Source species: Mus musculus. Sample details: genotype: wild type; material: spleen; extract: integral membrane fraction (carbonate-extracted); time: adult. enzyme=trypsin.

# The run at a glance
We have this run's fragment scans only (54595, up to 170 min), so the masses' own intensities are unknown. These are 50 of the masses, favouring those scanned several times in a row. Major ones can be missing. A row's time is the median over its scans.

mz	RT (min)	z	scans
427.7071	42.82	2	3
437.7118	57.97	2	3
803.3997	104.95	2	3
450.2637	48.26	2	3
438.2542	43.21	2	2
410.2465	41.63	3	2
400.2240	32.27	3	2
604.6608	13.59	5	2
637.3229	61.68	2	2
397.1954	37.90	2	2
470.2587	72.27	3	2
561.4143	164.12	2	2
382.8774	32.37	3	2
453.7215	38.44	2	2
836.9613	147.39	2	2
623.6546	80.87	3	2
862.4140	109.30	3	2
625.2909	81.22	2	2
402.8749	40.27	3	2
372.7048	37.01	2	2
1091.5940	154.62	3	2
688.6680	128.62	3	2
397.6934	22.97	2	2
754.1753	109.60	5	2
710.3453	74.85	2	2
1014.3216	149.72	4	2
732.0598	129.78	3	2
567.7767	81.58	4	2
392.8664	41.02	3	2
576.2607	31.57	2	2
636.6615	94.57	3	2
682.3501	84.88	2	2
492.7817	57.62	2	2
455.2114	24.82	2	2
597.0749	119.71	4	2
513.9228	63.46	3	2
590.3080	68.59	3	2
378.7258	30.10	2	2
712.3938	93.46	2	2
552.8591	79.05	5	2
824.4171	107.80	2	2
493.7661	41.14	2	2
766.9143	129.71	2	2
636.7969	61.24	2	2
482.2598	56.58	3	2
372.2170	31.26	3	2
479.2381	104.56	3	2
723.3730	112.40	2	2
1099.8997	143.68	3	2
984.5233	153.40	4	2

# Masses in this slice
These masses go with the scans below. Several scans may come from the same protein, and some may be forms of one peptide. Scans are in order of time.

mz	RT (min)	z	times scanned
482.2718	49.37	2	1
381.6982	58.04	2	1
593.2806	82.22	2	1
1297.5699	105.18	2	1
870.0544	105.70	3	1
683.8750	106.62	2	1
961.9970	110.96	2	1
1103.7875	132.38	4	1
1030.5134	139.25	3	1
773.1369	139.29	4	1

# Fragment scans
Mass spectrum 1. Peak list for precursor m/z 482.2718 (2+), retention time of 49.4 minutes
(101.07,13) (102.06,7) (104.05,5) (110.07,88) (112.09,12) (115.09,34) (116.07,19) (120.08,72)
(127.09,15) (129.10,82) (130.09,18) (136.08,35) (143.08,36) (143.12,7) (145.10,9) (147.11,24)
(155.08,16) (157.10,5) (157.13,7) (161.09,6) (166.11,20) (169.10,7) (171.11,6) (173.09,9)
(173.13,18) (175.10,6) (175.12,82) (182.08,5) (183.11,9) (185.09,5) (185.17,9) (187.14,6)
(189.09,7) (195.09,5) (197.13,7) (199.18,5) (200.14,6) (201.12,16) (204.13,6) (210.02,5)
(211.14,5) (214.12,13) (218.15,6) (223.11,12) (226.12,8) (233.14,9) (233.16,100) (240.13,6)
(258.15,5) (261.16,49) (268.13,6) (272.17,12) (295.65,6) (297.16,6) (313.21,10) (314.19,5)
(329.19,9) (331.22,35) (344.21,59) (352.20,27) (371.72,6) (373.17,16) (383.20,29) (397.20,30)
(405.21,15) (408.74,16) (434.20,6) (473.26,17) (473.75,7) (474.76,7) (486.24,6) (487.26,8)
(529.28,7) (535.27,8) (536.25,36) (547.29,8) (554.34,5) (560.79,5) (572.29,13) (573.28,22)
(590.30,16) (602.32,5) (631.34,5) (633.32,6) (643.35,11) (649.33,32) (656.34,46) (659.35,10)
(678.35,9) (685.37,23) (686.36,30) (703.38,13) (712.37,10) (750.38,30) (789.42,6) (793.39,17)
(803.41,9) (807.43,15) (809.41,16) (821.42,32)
Ranking:
  KEDIFRR [tentative]
Source protein: RNA-binding protein 25 (Rbm25, B2RY56), if the peptide is right
Peak identities: y1 +R (175.12); y2 +R (331.22); b2 +KE (258.15); b3 +D (373.17); b5 +IF (633.32); b6 +R (789.42); y2-H2O (313.21); y2-NH3 (314.19); b2-H2O (240.13); Imm-E (102.06); Imm-R-NH3 (112.09); Imm-F (120.08)

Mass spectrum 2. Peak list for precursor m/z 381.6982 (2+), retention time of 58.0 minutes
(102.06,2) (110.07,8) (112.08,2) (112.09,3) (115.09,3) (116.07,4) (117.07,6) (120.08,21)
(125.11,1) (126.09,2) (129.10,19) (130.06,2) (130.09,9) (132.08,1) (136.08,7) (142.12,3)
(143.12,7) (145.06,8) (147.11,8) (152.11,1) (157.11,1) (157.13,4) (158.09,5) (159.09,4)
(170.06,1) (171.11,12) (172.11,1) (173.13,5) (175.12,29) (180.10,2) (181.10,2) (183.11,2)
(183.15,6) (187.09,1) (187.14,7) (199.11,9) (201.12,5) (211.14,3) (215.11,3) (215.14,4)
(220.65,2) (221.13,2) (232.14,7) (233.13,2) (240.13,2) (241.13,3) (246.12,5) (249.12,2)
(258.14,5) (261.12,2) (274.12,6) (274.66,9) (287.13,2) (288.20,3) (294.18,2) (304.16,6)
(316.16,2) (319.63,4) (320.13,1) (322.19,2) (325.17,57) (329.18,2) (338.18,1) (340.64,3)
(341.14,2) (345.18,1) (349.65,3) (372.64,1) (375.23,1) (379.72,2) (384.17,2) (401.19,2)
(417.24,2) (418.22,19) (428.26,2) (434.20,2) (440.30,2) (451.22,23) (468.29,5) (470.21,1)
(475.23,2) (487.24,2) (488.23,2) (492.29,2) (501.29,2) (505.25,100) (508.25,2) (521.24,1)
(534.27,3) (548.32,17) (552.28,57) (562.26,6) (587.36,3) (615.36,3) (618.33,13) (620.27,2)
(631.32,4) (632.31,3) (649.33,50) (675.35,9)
Ranking:
  SGISWGR [firm]
Source protein: Bcl-2 homologous antagonist/killer (Bak1, O08734)
Peak identities: y1 +R (175.12); y2 +G (232.14); y3 +W (418.22); y4 +S (505.25); y5 +I (618.33); y6 +G (675.35); y6(2+) (338.18); b2 +SG (145.06); b3 +I (258.14); b4 +S (345.18); y1-H2O (157.11); y1-NH3 (158.09); y2-NH3 (215.11); y3-NH3 (401.19); y4-H2O (487.24); y4-NH3 (488.23); y6-H2O(2+) (329.18); b3-H2O (240.13); a2 (117.07); Imm-R-NH3 (112.09); Imm-W (159.09)

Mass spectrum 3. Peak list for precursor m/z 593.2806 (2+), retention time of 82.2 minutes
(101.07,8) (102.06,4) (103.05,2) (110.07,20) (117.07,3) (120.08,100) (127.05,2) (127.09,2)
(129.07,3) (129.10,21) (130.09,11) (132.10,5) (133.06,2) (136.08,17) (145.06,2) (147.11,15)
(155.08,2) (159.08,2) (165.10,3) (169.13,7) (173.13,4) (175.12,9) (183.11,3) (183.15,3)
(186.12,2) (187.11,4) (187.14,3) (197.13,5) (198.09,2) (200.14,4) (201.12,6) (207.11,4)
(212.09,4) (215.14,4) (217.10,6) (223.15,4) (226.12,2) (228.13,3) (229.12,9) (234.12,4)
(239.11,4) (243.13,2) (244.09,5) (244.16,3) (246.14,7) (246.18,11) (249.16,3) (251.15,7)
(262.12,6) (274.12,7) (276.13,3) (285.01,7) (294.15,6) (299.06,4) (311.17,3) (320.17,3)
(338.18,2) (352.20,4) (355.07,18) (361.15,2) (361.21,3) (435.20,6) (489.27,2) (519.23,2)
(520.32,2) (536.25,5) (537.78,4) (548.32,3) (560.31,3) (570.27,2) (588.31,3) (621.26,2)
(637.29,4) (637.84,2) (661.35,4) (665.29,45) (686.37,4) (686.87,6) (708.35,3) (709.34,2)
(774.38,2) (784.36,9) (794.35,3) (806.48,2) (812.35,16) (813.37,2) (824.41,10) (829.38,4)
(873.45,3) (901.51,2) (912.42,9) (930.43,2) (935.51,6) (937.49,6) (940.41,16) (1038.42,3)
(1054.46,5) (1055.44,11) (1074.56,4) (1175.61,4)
Ranking:
  RYDTEFQNL [firm]
Source protein: Bcl-2 homologous antagonist/killer (Bak1, O08734)
Peak identities: y1 +L (132.10); y2 +N (246.14); b2 +RY (320.17); b3 +D (435.20); b4 +T (536.25); b5 +E (665.29); b6 +F (812.35); b7 +Q (940.41); b8 +N (1054.46); y2-H2O (228.13); y2-NH3 (229.12); b6-H2O (794.35); a5 (637.29); a6 (784.36); a7 (912.42); Imm-Q (101.07); Imm-E (102.06); Imm-F (120.08); Imm-Y (136.08)

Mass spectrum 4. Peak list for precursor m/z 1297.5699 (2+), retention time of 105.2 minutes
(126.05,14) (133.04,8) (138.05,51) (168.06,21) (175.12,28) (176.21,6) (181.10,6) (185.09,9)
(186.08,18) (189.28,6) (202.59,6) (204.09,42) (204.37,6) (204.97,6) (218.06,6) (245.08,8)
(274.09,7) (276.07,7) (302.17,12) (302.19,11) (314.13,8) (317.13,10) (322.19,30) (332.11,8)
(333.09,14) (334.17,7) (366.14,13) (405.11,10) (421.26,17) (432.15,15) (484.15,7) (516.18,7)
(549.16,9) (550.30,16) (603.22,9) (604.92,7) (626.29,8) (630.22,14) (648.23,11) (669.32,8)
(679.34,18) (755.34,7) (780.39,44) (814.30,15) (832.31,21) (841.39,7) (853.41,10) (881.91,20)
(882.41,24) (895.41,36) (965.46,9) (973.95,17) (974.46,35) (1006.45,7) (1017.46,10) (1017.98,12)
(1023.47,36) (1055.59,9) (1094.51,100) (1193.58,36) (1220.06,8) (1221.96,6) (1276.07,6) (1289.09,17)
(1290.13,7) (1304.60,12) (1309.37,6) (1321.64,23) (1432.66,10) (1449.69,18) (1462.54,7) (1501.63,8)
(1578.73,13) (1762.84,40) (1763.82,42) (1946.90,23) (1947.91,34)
Ranking:
  VGC(cam)DESPSPSEQQVAQDTEEVFR [firm]
Source protein: Bcl-2 homologous antagonist/killer (Bak1, O08734)
Peak identities: y1 +R (175.12); y2 +F (322.19); y3 +V (421.26); y4 +E (550.30); y5 +E (679.34); y6 +T (780.39); y7 +D (895.41); y8 +Q (1023.47); y9 +A (1094.51); y10 +V (1193.58); y11 +Q (1321.64); y12 +Q (1449.69); y13 +E (1578.73); y15 +PS (1762.84); y15(2+) (881.91); y17 +PS (1946.90); y17(2+) (973.95); y18(2+) +S (1017.46); b3 +VGC(cam) (317.13); b4 +D (432.15); b6 +ES (648.23); b8 +PS (832.31); y8-NH3 (1006.45); y11-NH3 (1304.60); y12-NH3 (1432.66); y17-NH3(2+) (965.46); b6-H2O (630.22); b8-H2O (814.30); SP internal (185.09); DE internal (245.08); ESP internal (314.13); DES internal (332.11); GC(cam)D internal (333.09); C(cam)DE internal (405.11); PSEQQV internal (669.32); Imm-C(cam) (133.04); y15(2+) M+1 (882.41); y17(2+) M+1 (974.46); y17 M+1 (1947.91)

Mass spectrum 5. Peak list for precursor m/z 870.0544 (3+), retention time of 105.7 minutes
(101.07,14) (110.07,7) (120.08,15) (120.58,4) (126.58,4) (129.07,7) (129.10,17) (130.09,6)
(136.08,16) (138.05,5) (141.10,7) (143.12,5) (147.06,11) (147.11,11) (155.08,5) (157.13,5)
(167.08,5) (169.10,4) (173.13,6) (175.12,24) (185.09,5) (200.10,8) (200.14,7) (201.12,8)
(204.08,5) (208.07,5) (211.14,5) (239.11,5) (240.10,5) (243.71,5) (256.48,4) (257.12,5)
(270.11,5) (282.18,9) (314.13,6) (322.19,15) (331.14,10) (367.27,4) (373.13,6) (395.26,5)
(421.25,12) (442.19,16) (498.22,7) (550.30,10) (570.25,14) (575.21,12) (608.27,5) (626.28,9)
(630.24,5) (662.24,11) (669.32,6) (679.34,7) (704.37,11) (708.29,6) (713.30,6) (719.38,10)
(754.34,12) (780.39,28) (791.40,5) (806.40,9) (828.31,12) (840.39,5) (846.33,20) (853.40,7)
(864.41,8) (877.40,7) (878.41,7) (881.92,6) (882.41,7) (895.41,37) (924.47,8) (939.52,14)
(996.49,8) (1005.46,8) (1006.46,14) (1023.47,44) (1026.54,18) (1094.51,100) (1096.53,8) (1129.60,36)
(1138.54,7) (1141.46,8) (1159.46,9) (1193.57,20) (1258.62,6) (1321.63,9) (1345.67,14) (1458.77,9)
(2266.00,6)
Compared with scan 4, the neutral mass is about 14.02 Da heavier. Recurring here: that scan's y5, y6, y7, y8, y9, y10, y11 and y15(2+). Moved by the same mass: scan 4's b3 to 331.14, b6 to 662.24, b8 to 846.33.
Ranking:
  VGC(pam)DESPSPSEQQVAQDTEEVFR [fair]
Source protein: Bcl-2 homologous antagonist/killer (Bak1, O08734), if the peptide is right
Peak identities: y1 +R (175.12); y2 +F (322.19); y3 +V (421.25); y4 +E (550.30); y5 +E (679.34); y6 +T (780.39); y7 +D (895.41); y8 +Q (1023.47); y9 +A (1094.51); y10 +V (1193.57); y11 +Q (1321.63); y15(2+) (881.92); b3 +VGC(pam) (331.14); b5 +DE (575.21); b6 +S (662.24); b8 +PS (846.33); b11 +PSE (1159.46); y7-H2O (877.40); y8-H2O (1005.46); y8-NH3 (1006.46); b8-H2O (828.31); b11-H2O (1141.46); a2 (129.10); SP-H2O internal (167.08); SP internal (185.09); AQ internal (200.10); QQ internal (257.12); ESP internal (314.13); PSEQ internal (442.19); PSPSE internal (498.22); PSEQQ internal (570.25); PSPSEQ internal (626.28); PSEQQV internal (669.32); Imm-Q (101.07); Imm-F (120.08); y7-H2O M+1 (878.41)

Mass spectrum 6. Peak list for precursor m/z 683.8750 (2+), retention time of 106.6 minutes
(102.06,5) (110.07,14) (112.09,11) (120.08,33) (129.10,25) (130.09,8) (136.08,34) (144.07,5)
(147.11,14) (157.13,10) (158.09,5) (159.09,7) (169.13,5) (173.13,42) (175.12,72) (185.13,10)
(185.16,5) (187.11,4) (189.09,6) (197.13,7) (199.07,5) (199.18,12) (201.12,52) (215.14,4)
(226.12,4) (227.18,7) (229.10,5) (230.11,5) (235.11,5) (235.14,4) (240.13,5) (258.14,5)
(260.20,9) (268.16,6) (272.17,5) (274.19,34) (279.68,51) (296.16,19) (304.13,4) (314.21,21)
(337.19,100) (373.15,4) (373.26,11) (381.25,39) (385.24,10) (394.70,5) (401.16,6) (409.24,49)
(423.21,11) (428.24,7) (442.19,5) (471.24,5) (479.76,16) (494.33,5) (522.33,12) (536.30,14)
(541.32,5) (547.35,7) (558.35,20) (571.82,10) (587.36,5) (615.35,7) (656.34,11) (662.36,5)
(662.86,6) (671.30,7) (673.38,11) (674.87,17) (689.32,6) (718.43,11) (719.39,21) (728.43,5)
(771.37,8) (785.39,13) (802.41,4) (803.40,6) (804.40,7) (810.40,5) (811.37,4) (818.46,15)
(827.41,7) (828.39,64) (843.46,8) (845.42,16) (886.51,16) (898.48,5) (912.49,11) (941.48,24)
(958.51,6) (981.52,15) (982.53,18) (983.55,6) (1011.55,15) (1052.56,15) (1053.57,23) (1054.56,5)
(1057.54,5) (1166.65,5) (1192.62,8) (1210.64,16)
Ranking:
  (pyro)-QLALIGDDINRR [firm]
Source protein: Bcl-2 homologous antagonist/killer (Bak1, O08734)
Peak identities: y1 +R (175.12); y4 +INR (558.35); y5 +D (673.38); y6(2+) +D (394.70); y7 +G (845.42); y7(2+) (423.21); y8 +I (958.51); y8(2+) (479.76); y9(2+) +L (536.30); y10(2+) +A (571.82); b3 +(pyro)-QLA (296.16); b4 +L (409.24); b5 +I (522.33); b11 (1192.62); y1-NH3 (158.09); y3-NH3 (428.24); y4-NH3 (541.32); y5-NH3 (656.34); y6-NH3 (771.37); y7-H2O (827.41); y7-NH3 (828.39); y8-NH3 (941.48); y8-NH3(2+) (471.24); y9-NH3 (1054.56); a2 (197.13); a3 (268.16); a4 (381.25); a5 (494.33); parent-H2O(2+) (674.87); IGDD internal (401.16); Imm-R-NH3 (112.09)

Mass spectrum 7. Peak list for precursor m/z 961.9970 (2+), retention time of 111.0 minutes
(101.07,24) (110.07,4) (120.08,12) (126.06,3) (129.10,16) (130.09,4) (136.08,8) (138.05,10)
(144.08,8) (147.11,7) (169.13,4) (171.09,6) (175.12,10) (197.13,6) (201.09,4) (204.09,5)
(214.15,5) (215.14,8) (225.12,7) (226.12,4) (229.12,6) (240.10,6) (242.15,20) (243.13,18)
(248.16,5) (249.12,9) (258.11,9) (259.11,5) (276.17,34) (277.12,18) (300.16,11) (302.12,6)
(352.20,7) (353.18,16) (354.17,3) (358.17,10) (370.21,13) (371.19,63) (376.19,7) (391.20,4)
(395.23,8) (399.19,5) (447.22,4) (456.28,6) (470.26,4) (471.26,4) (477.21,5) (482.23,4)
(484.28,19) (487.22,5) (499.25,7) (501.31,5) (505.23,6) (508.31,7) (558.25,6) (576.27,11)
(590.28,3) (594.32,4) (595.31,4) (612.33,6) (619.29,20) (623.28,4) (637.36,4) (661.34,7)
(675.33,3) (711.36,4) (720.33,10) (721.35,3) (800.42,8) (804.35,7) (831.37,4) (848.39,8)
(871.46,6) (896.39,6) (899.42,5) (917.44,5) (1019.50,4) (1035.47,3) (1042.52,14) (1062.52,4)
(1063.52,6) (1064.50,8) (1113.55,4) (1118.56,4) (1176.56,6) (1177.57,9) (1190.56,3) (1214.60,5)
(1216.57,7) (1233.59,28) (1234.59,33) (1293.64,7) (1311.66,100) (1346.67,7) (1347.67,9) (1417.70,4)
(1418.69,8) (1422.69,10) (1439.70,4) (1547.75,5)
Ranking:
  LEQLQPTAGNAYELFTK [firm]
Source protein: Bcl-2 homologous antagonist/killer (Bak1, O08734)
Peak identities: y1 +K (147.11); y2 +T (248.16); y3 +F (395.23); y4 +L (508.31); y5 +E (637.36); y6 +Y (800.42); y7 +A (871.46); y9 +GN (1042.52); y10 +A (1113.55); y11 +T (1214.60); y12 +P (1311.66); y13 +Q (1439.70); b2 +LE (243.13); b3 +Q (371.19); b4 +L (484.28); b5 +Q (612.33); y1-H2O (129.10); y1-NH3 (130.09); y12-H2O (1293.64); y13-NH3 (1422.69); y13-H2O(2+) (711.36); b2-H2O (225.12); b3-H2O (353.18); b3-NH3 (354.17); b5-H2O (594.32); b5-NH3 (595.31); a2 (215.14); a4 (456.28); QLQ internal (370.21); EQLQ internal (499.25); Imm-Q (101.07); Imm-F (120.08); Imm-Y (136.08)

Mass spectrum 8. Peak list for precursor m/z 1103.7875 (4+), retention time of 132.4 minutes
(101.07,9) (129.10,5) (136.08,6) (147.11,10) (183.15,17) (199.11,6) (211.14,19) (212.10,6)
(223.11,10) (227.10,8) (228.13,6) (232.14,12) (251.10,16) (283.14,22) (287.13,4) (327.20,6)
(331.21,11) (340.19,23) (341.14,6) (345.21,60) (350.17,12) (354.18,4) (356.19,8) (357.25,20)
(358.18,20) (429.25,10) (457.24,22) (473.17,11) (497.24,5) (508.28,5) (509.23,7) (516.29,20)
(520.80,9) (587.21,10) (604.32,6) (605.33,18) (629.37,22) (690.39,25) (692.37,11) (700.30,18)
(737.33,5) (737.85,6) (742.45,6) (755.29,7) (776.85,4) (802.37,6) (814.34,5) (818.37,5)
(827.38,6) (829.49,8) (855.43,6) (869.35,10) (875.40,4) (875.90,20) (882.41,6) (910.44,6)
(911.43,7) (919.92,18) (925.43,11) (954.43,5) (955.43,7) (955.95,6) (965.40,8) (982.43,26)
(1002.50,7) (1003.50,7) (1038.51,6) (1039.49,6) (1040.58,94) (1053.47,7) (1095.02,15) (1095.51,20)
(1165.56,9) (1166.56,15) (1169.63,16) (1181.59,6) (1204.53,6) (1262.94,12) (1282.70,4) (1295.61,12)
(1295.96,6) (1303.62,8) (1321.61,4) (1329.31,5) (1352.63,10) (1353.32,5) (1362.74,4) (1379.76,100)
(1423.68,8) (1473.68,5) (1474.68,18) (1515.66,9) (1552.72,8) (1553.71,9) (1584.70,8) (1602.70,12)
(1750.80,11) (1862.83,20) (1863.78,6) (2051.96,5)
Ranking:
  SYVFYLHQQEQETQGAAAPANPEMDNLPLEPNSILGQVGR [firm]
Source protein: Bcl-2 homologous antagonist/killer (Bak1, O08734)
Peak identities: y2 +GR (232.14); y3 +V (331.21); y5 +GQ (516.29); y6 +L (629.37); y7 +I (742.45); y8 +S (829.49); y10 +PN (1040.58); y10(2+) (520.80); y11 +E (1169.63); y12 +L (1282.70); y13 +P (1379.76); y13(2+) (690.39); b2 +SY (251.10); b3 +V (350.17); b4 +F (497.24); b7 +YLH (910.44); b8 +Q (1038.51); b9 +Q (1166.56); b10 +E (1295.61); b11 +Q (1423.68); b12 +E (1552.72); b12(2+) (776.85); b13(2+) +T (827.38); b15(2+) +QG (919.92); b16(2+) +A (955.43); b18 +AA (2051.96); y13-NH3 (1362.74); b13-H2O(2+) (818.37); b14-H2O(2+) (882.41); b15-NH3(2+) (911.43); b17-NH3(2+) (982.43); a2 (223.11); LP-CO internal (183.15); PE-CO internal (199.11); LP internal (211.14); NP internal (212.10); PE internal (227.10); NL internal (228.13); PAN internal (283.14); TQG internal (287.13); PLE internal (340.19); NPE internal (341.14); APAN internal (354.18); PEMD internal (473.17); PEMDNL internal (700.30); Imm-Q (101.07); Imm-Y (136.08)

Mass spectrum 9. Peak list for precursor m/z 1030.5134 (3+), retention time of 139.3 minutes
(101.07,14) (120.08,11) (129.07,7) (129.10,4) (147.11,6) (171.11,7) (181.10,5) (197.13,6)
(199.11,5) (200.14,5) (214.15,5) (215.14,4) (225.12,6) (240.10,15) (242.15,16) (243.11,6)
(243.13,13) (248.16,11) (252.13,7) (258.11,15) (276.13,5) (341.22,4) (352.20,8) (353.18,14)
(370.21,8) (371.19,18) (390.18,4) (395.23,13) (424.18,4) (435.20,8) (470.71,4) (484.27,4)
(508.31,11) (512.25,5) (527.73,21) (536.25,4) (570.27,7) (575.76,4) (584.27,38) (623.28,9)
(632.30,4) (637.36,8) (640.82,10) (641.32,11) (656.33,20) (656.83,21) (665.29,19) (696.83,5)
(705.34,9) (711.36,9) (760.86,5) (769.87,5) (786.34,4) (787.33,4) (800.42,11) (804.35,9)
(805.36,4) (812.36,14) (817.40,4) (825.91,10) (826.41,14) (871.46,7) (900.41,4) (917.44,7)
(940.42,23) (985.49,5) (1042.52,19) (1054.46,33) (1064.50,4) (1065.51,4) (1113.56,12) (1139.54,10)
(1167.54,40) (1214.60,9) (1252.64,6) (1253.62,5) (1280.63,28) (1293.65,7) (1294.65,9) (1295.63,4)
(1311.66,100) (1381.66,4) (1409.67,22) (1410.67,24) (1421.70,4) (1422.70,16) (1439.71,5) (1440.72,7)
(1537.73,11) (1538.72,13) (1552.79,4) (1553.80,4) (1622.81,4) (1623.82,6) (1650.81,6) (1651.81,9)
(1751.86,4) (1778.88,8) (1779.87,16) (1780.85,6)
Compared with scan 7, the neutral mass is about 1166.54 Da heavier. Shared peaks include scan 7's y5, y6, y7, y9, y10, y11, y12 and y13. Shifted by that mass: that scan's b2 to 1409.67 (b11 here), b3 to 1537.73 (b12 here), b4 to 1650.81 (b13 here), b5 to 1778.88 (b14 here).
Ranking:
  RYDTEFQNLLEQLQPTAGNAYELFTK [firm]
Source protein: Bcl-2 homologous antagonist/killer (Bak1, O08734)
Peak identities: y1 +K (147.11); y2 +T (248.16); y3 +F (395.23); y4 +L (508.31); y5 +E (637.36); y6 +Y (800.42); y7 +A (871.46); y8 +N (985.49); y9 +G (1042.52); y10 +A (1113.56); y11 +T (1214.60); y12 +P (1311.66); y12(2+) (656.33); y13 +Q (1439.71); y14 +L (1552.79); b3 +RYD (435.20); b4 +T (536.25); b5 +E (665.29); b6 +F (812.36); b7 +Q (940.42); b7(2+) (470.71); b8 +N (1054.46); b8(2+) (527.73); b9 +L (1167.54); b9(2+) (584.27); b10 +L (1280.63); b10(2+) (640.82); b11 +E (1409.67); b11(2+) (705.34); b12 +Q (1537.73); b13 +L (1650.81); b13(2+) (825.91); b14 +Q (1778.88); b24(2+) (1421.70); y1-H2O (129.10); y12-H2O (1293.65); y13-NH3 (1422.70); y13-H2O(2+) (711.36); b9-NH3(2+) (575.76); b10-NH3(2+) (632.30); b11-NH3(2+) (696.83); b12-NH3(2+) (760.86); b13-NH3(2+) (817.40); a9 (1139.54); a10 (1252.64); a13 (1622.81); AG internal (129.07); PT-CO internal (171.11); PT-H2O internal (181.10); PT internal (199.11); QL-CO internal (214.15); LE-CO internal (215.14); LE-H2O internal (225.12); EQ-H2O internal (240.10); QL internal (242.15); QN internal (243.11); LE internal (243.13); EQ internal (258.11); FQ internal (276.13); NLL internal (341.22); LEQ-H2O internal (353.18); QLQ internal (370.21); LEQ internal (371.19); FQN internal (390.18); PTAGNA internal (512.25); Imm-Q (101.07); Imm-F (120.08); b10(2+) M+1 (641.32); y12(2+) M+1 (656.83); b13(2+) M+1 (826.41); y12-H2O M+1 (1294.65); b11 M+1 (1410.67); y13 M+1 (1440.72); b12 M+1 (1538.72); y14 M+1 (1553.80); a13 M+1 (1623.82); b13 M+1 (1651.81); b14 M+1 (1779.87)

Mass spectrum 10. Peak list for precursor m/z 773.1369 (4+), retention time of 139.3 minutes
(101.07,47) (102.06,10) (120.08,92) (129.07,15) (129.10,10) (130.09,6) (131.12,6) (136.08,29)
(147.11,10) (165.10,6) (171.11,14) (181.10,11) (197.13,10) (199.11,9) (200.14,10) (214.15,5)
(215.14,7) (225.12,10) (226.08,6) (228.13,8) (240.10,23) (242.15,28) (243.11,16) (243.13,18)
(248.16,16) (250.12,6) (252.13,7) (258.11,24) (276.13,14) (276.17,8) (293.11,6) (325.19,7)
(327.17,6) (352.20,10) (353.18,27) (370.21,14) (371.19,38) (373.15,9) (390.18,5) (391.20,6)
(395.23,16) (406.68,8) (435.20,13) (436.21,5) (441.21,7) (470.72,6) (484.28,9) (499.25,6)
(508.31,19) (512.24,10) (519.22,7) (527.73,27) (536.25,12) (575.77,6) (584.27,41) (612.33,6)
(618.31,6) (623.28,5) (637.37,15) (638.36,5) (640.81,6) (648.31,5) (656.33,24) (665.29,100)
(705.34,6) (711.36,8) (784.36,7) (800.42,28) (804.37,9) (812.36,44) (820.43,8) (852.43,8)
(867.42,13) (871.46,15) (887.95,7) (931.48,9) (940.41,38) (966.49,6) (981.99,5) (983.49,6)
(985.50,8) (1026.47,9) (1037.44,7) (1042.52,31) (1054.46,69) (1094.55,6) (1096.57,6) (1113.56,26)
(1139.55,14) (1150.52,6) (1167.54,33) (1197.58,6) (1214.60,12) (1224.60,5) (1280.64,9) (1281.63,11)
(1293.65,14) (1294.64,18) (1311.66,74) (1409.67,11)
Same neutral mass as scan 9, at another charge and at about the same time. Shared peaks include that scan's y6, y7, y8, y9, y10, y11, y12 and y12(2+).
Ranking:
  RYDTEFQNLLEQLQPTAGNAYELFTK [firm]
Source protein: Bcl-2 homologous antagonist/killer (Bak1, O08734)
Peak identities: y1 +K (147.11); y2 +T (248.16); y3 +F (395.23); y4 +L (508.31); y6 +YE (800.42); y7 +A (871.46); y8 +N (985.50); y9 +G (1042.52); y10 +A (1113.56); y11 +T (1214.60); y12 +P (1311.66); y12(2+) (656.33); b3 +RYD (435.20); b4 +T (536.25); b5 +E (665.29); b6 +F (812.36); b6(2+) (406.68); b7 +Q (940.41); b7(2+) (470.72); b8 +N (1054.46); b8(2+) (527.73); b9 +L (1167.54); b9(2+) (584.27); b10 +L (1280.64); b10(2+) (640.81); b11 +E (1409.67); b11(2+) (705.34); y1-H2O (129.10); y1-NH3 (130.09); y11-NH3 (1197.58); y12-H2O (1293.65); y13-H2O(2+) (711.36); b4-NH3 (519.22); b8-NH3 (1037.44); b9-NH3 (1150.52); b9-NH3(2+) (575.77); a6 (784.36); a9 (1139.55); AG internal (129.07); PT-CO internal (171.11); PT-H2O internal (181.10); PT internal (199.11); NL-CO internal (200.14); QL-CO internal (214.15); LE-CO internal (215.14); LE-H2O internal (225.12); NL internal (228.13); EQ-H2O internal (240.10); QL internal (242.15); QN internal (243.11); LE internal (243.13); EQ internal (258.11); FQ internal (276.13); YE internal (293.11); QPT internal (327.17); LEQ-H2O internal (353.18); QLQ internal (370.21); LEQ internal (371.19); FQN internal (390.18); PTAGN internal (441.21); LLEQ internal (484.28); EQLQ internal (499.25); PTAGNA internal (512.24); Imm-Q (101.07); Imm-E (102.06); Imm-F (120.08); Imm-Y (136.08); b10 M+1 (1281.63); y12-H2O M+1 (1294.64)

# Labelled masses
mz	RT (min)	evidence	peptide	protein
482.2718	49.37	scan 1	KEDIFRR (only a guess)	Rbm25, if the peptide is right
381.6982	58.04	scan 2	SGISWGR	Bak1
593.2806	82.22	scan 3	RYDTEFQNL	Bak1
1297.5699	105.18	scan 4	VGC(cam)DESPSPSEQQVAQDTEEVFR	Bak1
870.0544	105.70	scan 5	VGC(pam)DESPSPSEQQVAQDTEEVFR (uncertain)	Bak1, if the peptide is right
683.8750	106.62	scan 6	(pyro)-QLALIGDDINRR	Bak1
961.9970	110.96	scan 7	LEQLQPTAGNAYELFTK	Bak1
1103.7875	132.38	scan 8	SYVFYLHQQEQETQGAAAPANPEMDNLPLEPNSILGQVGR	Bak1
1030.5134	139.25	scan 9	RYDTEFQNLLEQLQPTAGNAYELFTK	Bak1
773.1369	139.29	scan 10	RYDTEFQNLLEQLQPTAGNAYELFTK	Bak1

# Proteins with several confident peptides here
- Scans 2, 3, 4, 6, 7, 8, 9 and 10: 7 peptides of Bcl-2 homologous antagonist/killer (Bak1, O08734). These scans cover residues 12-111 and 119-125 of its 209 residues. Scan 5 may belong here too.